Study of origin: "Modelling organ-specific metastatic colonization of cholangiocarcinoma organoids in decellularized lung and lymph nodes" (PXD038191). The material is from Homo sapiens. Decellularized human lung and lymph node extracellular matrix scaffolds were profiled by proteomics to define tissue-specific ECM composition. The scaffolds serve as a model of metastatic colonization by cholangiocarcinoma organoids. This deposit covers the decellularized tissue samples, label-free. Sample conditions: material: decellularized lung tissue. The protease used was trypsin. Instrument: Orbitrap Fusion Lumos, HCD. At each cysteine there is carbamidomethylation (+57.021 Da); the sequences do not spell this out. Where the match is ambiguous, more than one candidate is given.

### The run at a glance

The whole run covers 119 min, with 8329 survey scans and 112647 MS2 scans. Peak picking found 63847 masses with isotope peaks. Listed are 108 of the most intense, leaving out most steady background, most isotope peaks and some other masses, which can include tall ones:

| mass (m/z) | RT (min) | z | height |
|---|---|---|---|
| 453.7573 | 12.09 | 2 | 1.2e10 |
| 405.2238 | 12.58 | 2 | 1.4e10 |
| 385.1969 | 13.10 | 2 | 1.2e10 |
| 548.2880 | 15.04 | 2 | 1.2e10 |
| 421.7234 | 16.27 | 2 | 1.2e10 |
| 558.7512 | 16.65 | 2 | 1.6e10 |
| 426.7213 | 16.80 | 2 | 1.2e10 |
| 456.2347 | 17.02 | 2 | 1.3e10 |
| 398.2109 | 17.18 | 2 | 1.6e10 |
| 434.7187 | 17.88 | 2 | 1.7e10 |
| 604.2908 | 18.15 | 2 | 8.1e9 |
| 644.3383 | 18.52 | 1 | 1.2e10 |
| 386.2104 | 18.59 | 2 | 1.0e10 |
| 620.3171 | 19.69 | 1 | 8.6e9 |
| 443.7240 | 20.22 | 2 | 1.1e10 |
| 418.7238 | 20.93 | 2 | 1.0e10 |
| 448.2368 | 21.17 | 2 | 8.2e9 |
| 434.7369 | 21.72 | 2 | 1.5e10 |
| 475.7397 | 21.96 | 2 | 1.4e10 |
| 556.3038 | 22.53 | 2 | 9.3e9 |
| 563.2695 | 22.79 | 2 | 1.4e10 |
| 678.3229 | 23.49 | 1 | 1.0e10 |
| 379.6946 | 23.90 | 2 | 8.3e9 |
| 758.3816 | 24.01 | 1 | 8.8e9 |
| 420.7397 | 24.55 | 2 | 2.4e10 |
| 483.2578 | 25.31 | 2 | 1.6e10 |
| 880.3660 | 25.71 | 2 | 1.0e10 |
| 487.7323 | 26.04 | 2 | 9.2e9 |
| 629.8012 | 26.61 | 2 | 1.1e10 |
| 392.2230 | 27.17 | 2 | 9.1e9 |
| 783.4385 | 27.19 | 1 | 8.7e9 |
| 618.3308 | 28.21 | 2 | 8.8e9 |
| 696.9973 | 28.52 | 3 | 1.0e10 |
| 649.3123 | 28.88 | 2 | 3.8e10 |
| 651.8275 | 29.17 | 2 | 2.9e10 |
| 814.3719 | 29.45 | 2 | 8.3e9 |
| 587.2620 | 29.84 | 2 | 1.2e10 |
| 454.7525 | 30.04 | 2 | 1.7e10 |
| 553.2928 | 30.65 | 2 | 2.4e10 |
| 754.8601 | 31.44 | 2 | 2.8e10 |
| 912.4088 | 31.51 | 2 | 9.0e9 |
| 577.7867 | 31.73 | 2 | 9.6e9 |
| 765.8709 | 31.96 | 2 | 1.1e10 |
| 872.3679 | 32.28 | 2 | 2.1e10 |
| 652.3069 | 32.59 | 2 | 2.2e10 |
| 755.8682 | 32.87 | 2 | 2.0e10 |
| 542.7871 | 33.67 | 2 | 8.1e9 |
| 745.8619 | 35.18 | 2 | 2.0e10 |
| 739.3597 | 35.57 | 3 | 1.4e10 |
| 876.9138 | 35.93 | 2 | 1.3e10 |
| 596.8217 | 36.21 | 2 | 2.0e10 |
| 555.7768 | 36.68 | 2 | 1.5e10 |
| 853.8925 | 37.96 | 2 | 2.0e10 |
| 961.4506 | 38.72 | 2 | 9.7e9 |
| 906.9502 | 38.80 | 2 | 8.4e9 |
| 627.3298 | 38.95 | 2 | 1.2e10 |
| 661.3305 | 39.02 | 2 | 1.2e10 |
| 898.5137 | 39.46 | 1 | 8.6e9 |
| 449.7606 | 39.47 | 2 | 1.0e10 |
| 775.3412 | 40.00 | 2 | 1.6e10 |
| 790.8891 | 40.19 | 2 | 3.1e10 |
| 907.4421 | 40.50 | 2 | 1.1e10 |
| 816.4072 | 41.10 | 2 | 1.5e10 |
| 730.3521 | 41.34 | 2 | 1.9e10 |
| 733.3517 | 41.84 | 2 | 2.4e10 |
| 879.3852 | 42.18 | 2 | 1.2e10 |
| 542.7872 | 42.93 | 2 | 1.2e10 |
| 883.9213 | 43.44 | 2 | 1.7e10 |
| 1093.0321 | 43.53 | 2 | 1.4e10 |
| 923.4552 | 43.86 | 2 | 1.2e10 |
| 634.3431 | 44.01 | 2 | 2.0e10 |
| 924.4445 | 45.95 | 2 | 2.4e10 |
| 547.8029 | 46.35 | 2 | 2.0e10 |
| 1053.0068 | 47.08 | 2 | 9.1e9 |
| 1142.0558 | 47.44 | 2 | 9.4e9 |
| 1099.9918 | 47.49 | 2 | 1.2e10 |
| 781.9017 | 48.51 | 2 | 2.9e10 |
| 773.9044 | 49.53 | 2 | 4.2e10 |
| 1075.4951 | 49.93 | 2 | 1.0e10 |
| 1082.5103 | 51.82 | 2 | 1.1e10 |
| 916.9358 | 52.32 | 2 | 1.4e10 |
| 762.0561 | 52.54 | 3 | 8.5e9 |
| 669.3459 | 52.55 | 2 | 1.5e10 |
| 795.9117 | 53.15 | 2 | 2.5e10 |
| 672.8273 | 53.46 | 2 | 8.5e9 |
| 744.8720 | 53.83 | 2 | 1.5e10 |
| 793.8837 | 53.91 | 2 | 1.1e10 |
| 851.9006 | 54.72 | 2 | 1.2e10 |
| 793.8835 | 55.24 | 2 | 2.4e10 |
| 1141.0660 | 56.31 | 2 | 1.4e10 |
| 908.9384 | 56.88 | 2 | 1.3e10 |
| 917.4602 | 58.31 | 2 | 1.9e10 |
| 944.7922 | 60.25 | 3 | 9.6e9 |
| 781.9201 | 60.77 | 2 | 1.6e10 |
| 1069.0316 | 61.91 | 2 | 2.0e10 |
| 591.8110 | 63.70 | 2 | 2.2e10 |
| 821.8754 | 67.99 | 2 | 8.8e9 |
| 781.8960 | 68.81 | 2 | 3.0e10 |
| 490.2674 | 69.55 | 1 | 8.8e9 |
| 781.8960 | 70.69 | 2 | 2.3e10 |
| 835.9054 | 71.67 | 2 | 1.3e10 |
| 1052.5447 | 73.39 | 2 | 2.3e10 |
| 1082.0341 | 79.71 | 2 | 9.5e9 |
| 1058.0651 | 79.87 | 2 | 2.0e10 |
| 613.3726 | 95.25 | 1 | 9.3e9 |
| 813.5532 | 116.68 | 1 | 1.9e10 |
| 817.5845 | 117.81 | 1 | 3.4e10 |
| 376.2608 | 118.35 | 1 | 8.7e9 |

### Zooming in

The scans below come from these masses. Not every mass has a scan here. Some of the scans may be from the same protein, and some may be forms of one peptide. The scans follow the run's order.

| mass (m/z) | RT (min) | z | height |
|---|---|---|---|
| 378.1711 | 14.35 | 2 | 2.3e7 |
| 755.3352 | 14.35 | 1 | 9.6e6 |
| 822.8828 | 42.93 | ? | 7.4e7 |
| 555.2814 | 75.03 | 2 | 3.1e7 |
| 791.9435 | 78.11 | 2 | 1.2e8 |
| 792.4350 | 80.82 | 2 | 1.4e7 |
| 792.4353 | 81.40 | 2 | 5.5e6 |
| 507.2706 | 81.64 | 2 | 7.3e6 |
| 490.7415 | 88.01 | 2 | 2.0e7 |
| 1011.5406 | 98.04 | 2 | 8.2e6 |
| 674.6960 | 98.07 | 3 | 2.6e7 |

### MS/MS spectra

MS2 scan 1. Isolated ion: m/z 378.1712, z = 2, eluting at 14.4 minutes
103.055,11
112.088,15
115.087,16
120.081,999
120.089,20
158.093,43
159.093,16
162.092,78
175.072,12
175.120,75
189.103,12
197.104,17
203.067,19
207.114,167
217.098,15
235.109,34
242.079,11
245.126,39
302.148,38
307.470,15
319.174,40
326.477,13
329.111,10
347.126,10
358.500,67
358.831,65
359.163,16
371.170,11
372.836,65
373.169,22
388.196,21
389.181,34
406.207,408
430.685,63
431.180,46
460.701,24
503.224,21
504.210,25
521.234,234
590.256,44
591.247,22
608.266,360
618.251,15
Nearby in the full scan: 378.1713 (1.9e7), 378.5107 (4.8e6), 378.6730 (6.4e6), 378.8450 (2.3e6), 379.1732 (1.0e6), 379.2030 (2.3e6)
Suggested sequence: FSN(+0.98)SGSR
Confidence in the match: 99%
Protein: Phospholipase A2, membrane associated (PLA2G2A, P14555)
Peak identities: y1 at 175.120, y3 at 319.174, y4 at 406.207, y5 at 521.234, y6 at 608.266, b2 at 235.109, y1-17 at 158.093, y2-17 at 245.126, y3-17 at 302.148, y4-18 at 388.196, y4-17 at 389.181, y5-18 at 503.224, y5-17 at 504.210, y6-18 at 590.256, b2-18 at 217.098, a2 at 207.114, int(SN(+0.98)-28) at 175.072, int(SN(+0.98)) at 203.067, Imm-R-17 at 112.088, Imm-F at 120.081

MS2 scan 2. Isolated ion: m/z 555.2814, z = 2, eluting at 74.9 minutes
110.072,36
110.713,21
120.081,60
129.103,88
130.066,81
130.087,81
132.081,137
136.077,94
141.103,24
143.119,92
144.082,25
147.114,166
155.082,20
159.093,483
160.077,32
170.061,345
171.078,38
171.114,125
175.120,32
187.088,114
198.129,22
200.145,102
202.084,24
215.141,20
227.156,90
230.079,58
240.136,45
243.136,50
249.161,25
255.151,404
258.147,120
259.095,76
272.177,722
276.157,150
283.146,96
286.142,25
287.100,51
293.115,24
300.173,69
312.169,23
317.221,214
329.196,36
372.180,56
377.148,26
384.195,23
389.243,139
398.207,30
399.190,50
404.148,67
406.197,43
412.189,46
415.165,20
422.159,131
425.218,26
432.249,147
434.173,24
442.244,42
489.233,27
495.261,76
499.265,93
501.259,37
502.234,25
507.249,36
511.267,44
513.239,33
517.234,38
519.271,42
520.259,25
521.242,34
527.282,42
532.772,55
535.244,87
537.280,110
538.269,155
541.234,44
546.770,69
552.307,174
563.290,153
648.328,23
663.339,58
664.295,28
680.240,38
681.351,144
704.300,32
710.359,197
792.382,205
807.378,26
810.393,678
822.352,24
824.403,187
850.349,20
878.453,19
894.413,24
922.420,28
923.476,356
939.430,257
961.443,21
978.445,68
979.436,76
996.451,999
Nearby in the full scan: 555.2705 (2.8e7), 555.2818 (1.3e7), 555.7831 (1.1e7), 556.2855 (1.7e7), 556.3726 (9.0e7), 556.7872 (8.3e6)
Suggested sequence: WIQ(+0.98)EYLEK
Confidence in the match: 99%
Protein: Stromal cell-derived factor 1 (CXCL12, P48061)
Peak identities: y1 at 147.114, y2 at 276.157, y3 at 389.243, y4 at 552.307, y5 at 681.351, y6 at 810.393, y7 at 923.476, b2 at 300.173, y1-18 at 129.103, y1-17 at 130.087, y2-18 at 258.147, y5-18 at 663.339, y6-18 at 792.382, b3-17 at 412.189, b4-17 at 541.234, b5-17 at 704.300, a2 at 272.177, p-17^2 at 546.770, int(IQ(+0.98)E) at 372.180, int(Q(+0.98)EY-18) at 404.148, int(EYL) at 406.197, int(Q(+0.98)EY) at 422.159, int(IQ(+0.98)EY) at 535.244, Imm-Y at 136.077, Imm-W at 159.093

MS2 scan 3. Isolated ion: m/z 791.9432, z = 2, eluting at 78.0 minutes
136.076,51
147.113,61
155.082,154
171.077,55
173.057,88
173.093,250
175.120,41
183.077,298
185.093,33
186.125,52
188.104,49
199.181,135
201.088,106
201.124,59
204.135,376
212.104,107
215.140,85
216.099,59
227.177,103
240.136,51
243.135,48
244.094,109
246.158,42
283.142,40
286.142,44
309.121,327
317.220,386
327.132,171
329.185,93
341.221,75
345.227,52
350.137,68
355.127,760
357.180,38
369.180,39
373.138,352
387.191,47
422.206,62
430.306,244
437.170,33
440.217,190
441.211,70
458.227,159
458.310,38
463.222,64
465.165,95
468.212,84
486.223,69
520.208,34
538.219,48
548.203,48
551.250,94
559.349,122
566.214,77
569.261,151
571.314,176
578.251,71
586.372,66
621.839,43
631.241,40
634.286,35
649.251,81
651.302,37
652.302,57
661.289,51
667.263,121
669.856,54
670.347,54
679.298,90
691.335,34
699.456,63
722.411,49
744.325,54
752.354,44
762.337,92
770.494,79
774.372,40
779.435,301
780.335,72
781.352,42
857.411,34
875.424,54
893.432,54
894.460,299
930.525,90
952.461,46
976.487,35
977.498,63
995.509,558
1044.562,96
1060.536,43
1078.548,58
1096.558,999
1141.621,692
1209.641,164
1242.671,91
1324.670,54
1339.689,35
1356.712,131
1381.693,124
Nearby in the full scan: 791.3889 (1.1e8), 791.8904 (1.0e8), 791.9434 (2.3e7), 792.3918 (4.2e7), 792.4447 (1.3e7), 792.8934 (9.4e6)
Suggested sequence: ILNTPNCALQIVAR
Confidence in the match: 99%
Protein: Stromal cell-derived factor 1 (CXCL12, P48061)
Peak identities: y1 at 175.120, y2 at 246.158, y3 at 345.227, y4 at 458.310, y5 at 586.372, y6 at 699.456, y7 at 770.494, y8 at 930.525, y9 at 1044.562, y10 at 1141.621, y10^2 at 571.314, y11 at 1242.671, y11^2 at 621.839, y12 at 1356.712, b2 at 227.177, b3 at 341.221, y12-17 at 1339.689, y12-18^2 at 669.856, y12-17^2 at 670.347, a2 at 199.181

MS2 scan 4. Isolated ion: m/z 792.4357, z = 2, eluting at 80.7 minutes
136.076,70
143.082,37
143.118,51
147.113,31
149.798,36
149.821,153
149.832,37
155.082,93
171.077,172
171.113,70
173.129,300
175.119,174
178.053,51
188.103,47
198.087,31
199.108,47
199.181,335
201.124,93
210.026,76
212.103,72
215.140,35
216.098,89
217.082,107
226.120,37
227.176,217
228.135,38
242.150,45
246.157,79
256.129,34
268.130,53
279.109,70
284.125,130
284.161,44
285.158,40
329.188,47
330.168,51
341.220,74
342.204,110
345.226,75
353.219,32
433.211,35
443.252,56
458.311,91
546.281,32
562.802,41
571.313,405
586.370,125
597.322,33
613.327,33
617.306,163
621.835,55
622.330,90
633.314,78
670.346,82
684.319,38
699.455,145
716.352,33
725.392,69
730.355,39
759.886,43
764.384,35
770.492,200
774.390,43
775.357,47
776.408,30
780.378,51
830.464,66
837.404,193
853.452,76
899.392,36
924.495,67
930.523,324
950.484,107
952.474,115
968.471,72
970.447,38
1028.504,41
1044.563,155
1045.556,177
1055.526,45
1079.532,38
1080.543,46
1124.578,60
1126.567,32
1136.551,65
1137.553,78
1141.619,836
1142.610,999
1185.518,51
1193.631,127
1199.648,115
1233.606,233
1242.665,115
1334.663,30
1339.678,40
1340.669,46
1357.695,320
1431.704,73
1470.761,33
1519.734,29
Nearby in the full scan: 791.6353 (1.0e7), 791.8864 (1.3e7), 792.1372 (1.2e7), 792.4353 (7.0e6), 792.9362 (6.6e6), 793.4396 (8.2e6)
Against scan 3, the neutral mass is about 0.98 Da heavier. Recurring here: scan 3's y6, y7, y8, y9, y10, y10^2, y11 and y11^2. Moved by the same mass: that scan's b3 to 342.204, y12 to 1357.695.
Suggested sequence: ILN(+0.98)TPNCALQIVAR
Confidence in the match: 99%
Protein: Stromal cell-derived factor 1 (CXCL12, P48061)
Peak identities: y1 at 175.119, y2 at 246.157, y3 at 345.226, y4 at 458.311, y5 at 586.370, y6 at 699.455, y7 at 770.492, y8 at 930.523, y9 at 1044.563, y10 at 1141.619, y10^2 at 571.313, y11 at 1242.665, y11^2 at 621.835, y12 at 1357.695, b2 at 227.176, b3 at 342.204, b4 at 443.252, b10 at 1126.567, y10-17^2 at 562.802, y11-17^2 at 613.327, y12-18 at 1339.678, y12-17 at 1340.669, y12-18^2 at 670.346, a2 at 199.181, int(VA-28) at 143.118, int(VA) at 171.113, int(TP) at 199.108, int(PN) at 212.103, int(N(+0.98)T) at 217.082, int(LQ) at 242.150, int(LN(+0.98)T) at 330.168, int(QIV) at 341.220, int(PNCALQ) at 684.319

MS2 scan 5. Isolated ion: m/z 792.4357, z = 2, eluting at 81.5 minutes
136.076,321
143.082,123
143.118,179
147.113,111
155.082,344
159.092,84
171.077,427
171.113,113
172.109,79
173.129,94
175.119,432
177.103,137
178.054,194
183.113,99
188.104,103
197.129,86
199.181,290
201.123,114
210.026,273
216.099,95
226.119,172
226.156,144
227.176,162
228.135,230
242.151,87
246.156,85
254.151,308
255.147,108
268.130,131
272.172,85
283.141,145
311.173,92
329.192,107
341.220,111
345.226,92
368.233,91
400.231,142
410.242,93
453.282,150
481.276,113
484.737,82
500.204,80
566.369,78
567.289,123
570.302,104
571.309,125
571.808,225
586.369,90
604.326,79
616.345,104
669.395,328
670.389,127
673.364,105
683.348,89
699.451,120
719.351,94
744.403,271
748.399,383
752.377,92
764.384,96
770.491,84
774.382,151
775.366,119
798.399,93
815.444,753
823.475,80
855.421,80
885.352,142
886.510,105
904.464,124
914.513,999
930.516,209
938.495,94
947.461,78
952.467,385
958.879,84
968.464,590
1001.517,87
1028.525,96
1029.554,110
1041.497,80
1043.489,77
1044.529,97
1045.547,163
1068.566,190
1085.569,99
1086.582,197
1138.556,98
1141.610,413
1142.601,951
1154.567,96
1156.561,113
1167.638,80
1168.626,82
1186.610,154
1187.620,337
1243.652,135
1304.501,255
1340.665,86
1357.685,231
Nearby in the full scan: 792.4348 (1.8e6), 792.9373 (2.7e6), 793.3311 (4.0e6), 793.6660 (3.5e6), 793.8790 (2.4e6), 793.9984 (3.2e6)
The same precursor as scan 4. A modification may sit on another residue here, which would move the fragments between the two sites. Recurring here: scan 4's y1, y2, y3, y5, y6, y7, y8 and y12.
Suggested sequence: ILNTPN(+0.98)CALQIVAR
Confidence in the match: 99%
Protein: Stromal cell-derived factor 1 (CXCL12, P48061)
Peak identities: y1 at 175.119, y2 at 246.156, y3 at 345.226, y5 at 586.369, y6 at 699.451, y7 at 770.491, y8 at 930.516, y9 at 1045.547, y10 at 1142.601, y10^2 at 571.808, y11 at 1243.652, y12 at 1357.685, b2 at 227.176, b3 at 341.220, y9-17 at 1028.525, y12-17 at 1340.665, a2 at 199.181

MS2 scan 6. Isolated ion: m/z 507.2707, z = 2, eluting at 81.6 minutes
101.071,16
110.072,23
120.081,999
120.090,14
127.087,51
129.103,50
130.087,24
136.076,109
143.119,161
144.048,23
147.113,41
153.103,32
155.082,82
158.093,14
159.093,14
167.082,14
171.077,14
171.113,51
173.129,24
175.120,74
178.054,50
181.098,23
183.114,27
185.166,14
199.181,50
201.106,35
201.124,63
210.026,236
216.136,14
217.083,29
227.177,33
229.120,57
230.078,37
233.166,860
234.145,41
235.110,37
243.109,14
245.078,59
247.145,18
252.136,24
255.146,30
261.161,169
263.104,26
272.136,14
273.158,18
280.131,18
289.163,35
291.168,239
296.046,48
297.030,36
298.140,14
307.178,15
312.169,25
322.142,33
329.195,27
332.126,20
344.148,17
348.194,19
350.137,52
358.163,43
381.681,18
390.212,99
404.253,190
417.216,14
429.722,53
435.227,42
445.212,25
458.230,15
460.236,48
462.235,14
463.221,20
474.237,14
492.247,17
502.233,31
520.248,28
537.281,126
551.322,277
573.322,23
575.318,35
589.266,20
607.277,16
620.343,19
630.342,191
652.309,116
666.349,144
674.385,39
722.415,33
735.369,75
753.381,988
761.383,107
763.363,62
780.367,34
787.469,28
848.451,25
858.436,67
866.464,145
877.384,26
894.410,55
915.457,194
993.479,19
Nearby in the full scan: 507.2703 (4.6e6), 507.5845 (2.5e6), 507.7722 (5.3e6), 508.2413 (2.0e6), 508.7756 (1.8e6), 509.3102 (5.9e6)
Suggested sequence: FLSN(+0.98)FLGSK
Confidence in the match: 99%
Protein: Protein Wnt-9b (WNT9B, O14905)
Peak identities: y1 at 147.113, y2 at 234.145, y3 at 291.168, y4 at 404.253, y5 at 551.322, y6 at 666.349, y7 at 753.381, y8 at 866.464, b2 at 261.161, b3 at 348.194, b4 at 463.221, y1-18 at 129.103, y1-17 at 130.087, y2-18 at 216.136, y3-18 at 273.158, y7-18 at 735.369, y8-18 at 848.451, b4-18 at 445.212, b7-17 at 763.363, a2 at 233.166, a4 at 435.227, int(LG-28) at 143.119, int(LG) at 171.113, int(LS-28) at 173.129, int(LS-18) at 183.114, int(LS) at 201.124, int(N(+0.98)F-28) at 235.110, int(N(+0.98)F) at 263.104, int(SN(+0.98)F-18) at 332.126, int(SN(+0.98)F) at 350.137, Imm-F at 120.081

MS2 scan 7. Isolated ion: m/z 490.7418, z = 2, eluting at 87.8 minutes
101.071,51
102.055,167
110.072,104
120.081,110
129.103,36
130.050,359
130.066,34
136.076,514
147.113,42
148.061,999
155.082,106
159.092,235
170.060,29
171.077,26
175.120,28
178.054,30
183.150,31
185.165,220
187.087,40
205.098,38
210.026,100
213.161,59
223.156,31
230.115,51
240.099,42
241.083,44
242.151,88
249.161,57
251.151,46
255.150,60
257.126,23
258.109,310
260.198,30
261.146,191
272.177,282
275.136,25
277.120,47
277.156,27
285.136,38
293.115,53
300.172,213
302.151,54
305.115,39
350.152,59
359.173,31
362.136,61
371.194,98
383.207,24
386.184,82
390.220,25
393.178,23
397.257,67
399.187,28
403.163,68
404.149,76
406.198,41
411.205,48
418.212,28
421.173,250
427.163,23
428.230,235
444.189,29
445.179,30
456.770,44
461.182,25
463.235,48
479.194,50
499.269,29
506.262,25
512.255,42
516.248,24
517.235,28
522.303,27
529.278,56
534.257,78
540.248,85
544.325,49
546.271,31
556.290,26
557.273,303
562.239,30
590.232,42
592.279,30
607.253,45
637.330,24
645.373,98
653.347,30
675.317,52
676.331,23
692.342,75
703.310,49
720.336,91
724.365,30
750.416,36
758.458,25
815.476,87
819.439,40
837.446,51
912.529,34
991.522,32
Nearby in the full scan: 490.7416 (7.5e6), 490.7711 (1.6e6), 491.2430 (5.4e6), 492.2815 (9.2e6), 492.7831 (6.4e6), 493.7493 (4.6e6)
Suggested sequence: WIQEYLE
Confidence in the match: 95%
Protein: Stromal cell-derived factor 1 (CXCL12, P48061)
Peak identities: y1 at 148.061, y2 at 261.146, b2 at 300.172, b3 at 428.230, b4 at 557.273, b5 at 720.336, y1-18 at 130.050, y3-18 at 406.198, b3-17 at 411.205, b4-17 at 540.248, b5-17 at 703.310, a2 at 272.177, a4 at 529.278, a5 at 692.342, int(QE-28) at 230.115, int(QE-18) at 240.099, int(IQ) at 242.151, int(YL-28) at 249.161, int(QE) at 258.109, int(YL) at 277.156, int(EY) at 293.115, int(IQE) at 371.194, int(QEY-18) at 403.163, int(QEY) at 421.173, int(IQEY) at 534.257, Imm-Q at 101.071, Imm-E at 102.055, Imm-Y at 136.076, Imm-W at 159.092

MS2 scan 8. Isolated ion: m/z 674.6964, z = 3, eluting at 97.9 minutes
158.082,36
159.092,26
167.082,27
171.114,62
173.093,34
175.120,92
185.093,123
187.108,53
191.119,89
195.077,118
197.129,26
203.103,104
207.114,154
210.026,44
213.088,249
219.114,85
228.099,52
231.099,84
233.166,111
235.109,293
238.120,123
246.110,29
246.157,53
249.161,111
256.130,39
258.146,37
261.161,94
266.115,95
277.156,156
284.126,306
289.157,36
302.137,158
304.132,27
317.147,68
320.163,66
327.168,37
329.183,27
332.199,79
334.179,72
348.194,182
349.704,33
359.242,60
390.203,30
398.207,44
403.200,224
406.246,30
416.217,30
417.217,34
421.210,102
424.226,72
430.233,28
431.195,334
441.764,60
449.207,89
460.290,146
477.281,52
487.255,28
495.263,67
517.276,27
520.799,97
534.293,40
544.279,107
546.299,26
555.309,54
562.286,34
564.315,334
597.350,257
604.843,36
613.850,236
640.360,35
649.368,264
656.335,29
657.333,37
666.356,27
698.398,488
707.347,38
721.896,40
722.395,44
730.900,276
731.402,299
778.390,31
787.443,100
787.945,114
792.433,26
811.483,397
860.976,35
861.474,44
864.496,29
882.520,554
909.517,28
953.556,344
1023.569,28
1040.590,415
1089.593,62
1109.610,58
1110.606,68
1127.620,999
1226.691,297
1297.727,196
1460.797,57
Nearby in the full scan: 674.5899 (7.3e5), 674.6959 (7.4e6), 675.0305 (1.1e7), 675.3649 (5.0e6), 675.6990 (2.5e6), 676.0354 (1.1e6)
Suggested sequence: ETAFLYAVSSAALTHTLAR
Confidence in the match: 99%
Protein: Protein Wnt-9b (WNT9B, O14905)
Peak identities: y1 at 175.120, y2 at 246.157, y3 at 359.242, y4 at 460.290, y5 at 597.350, y6 at 698.398, y6^2 at 349.704, y7 at 811.483, y7^2 at 406.246, y8 at 882.520, y8^2 at 441.764, y9 at 953.556, y9^2 at 477.281, y10 at 1040.590, y10^2 at 520.799, y11 at 1127.620, y11^2 at 564.315, y12 at 1226.691, y12^2 at 613.850, y13 at 1297.727, y13^2 at 649.368, y14 at 1460.797, y14^2 at 730.900, y15^2 at 787.443, y16^2 at 860.976, b2 at 231.099, b3 at 302.137, b4 at 449.207, b5 at 562.286, y10-17 at 1023.569, y11-18 at 1109.610, y11-17 at 1110.606, y11-18^2 at 555.309, y12-18^2 at 604.843, y13-18^2 at 640.360, y14-18^2 at 721.896, b2-18 at 213.088, b3-18 at 284.126, b4-18 at 431.195, b5-18 at 544.279, b6-18 at 707.347, a2 at 203.103, a4 at 421.210, a5 at 534.293, int(AV) at 171.114, int(TA) at 173.093, int(VS) at 187.108, int(AF-28) at 191.119, int(YA-28) at 207.114, int(AF) at 219.114, int(SSA-18) at 228.099, int(FL-28) at 233.166, int(YA) at 235.109, int(SSA) at 246.110, int(LY-28) at 249.161, int(AVS) at 258.146, int(FL) at 261.161, int(LY) at 277.156, int(SSAA) at 317.147, int(TAF) at 320.163, int(AFL) at 332.199, int(YAV) at 334.179, int(LYA) at 348.194, int(FLY) at 424.226, int(AFLY) at 495.263, y14-18^2+i at 722.395, y14^2+i at 731.402, y15^2+i at 787.945, y16^2+i at 861.474

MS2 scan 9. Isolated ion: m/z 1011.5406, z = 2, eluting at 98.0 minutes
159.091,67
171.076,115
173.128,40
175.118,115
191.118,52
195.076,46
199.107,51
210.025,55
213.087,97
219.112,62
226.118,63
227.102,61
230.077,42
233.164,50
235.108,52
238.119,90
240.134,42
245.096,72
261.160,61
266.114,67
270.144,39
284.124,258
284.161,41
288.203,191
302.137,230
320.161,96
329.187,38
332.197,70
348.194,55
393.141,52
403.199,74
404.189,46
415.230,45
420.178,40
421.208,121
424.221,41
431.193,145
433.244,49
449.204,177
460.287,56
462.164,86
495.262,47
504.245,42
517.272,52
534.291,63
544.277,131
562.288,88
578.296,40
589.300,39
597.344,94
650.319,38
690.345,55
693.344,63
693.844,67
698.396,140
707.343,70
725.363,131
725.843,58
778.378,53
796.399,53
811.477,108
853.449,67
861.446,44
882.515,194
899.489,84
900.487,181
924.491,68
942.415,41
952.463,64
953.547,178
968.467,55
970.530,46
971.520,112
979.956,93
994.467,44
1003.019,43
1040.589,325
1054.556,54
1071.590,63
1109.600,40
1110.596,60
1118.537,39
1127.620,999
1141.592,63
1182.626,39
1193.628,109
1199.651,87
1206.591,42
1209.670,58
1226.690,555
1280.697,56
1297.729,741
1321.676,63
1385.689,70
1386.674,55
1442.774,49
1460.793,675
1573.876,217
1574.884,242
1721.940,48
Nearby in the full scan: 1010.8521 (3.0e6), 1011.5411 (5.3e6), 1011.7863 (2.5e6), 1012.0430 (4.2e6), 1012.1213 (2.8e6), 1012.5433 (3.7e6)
The same neutral mass as scan 8, in a different charge state and at about the same time. Recurring here: scan 8's y7, y8, y9, y10, y11, y12, y13 and y14.
Suggested sequence: ETAFLYAVSSAALTHTLAR
Confidence in the match: 99%
Protein: Protein Wnt-9b (WNT9B, O14905)
Peak identities: y1 at 175.118, y4 at 460.287, y5 at 597.344, y6 at 698.396, y7 at 811.477, y8 at 882.515, y9 at 953.547, y10 at 1040.589, y11 at 1127.620, y12 at 1226.690, y13 at 1297.729, y14 at 1460.793, y15 at 1573.876, b3 at 302.137, b4 at 449.204, b5 at 562.288, b6 at 725.363, b7 at 796.399, b18^2 at 924.491, y11-18 at 1109.600, y11-17 at 1110.596, y12-17 at 1209.670, y13-17 at 1280.697, y14-18 at 1442.774, b2-18 at 213.087, b3-18 at 284.124, b4-18 at 431.193, b5-18 at 544.277, b6-18 at 707.343, b7-18 at 778.378, a4 at 421.208, a5 at 534.291, p-17^2 at 1003.019, int(AF-28) at 191.118, int(AF) at 219.112, int(FL-28) at 233.164, int(YA) at 235.108, int(FL) at 261.160, int(TAF) at 320.161, int(AFL) at 332.197, int(LYA) at 348.194, int(TAFL) at 433.244, int(AFLY) at 495.262, y15+i at 1574.884

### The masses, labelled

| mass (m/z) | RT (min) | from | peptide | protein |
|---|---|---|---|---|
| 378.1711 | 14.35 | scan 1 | FSN(+0.98)SGSR | PLA2G2A |
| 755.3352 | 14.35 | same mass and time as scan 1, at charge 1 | FSN(+0.98)SGSR | PLA2G2A |
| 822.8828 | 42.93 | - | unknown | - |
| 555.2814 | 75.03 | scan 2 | WIQ(+0.98)EYLEK | CXCL12 |
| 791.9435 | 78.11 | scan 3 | ILNTPNCALQIVAR | CXCL12 |
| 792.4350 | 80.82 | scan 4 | ILN(+0.98)TPNCALQIVAR | CXCL12 |
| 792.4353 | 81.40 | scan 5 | ILNTPN(+0.98)CALQIVAR | CXCL12 |
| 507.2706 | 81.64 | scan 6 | FLSN(+0.98)FLGSK | WNT9B |
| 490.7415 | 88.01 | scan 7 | WIQEYLE | CXCL12 |
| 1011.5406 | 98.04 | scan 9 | ETAFLYAVSSAALTHTLAR | WNT9B |
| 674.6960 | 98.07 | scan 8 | ETAFLYAVSSAALTHTLAR | WNT9B |

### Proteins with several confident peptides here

- Scans 2, 3, 4, 5 and 7: 3 peptides of Stromal cell-derived factor 1 (CXCL12, P48061). These scans cover residues 49-62 and 78-85 of its 93 residues.
- Scans 6, 8 and 9: 2 peptides of Protein Wnt-9b (WNT9B, O14905). These scans cover residues 115-133 and 172-180 of its 357 residues.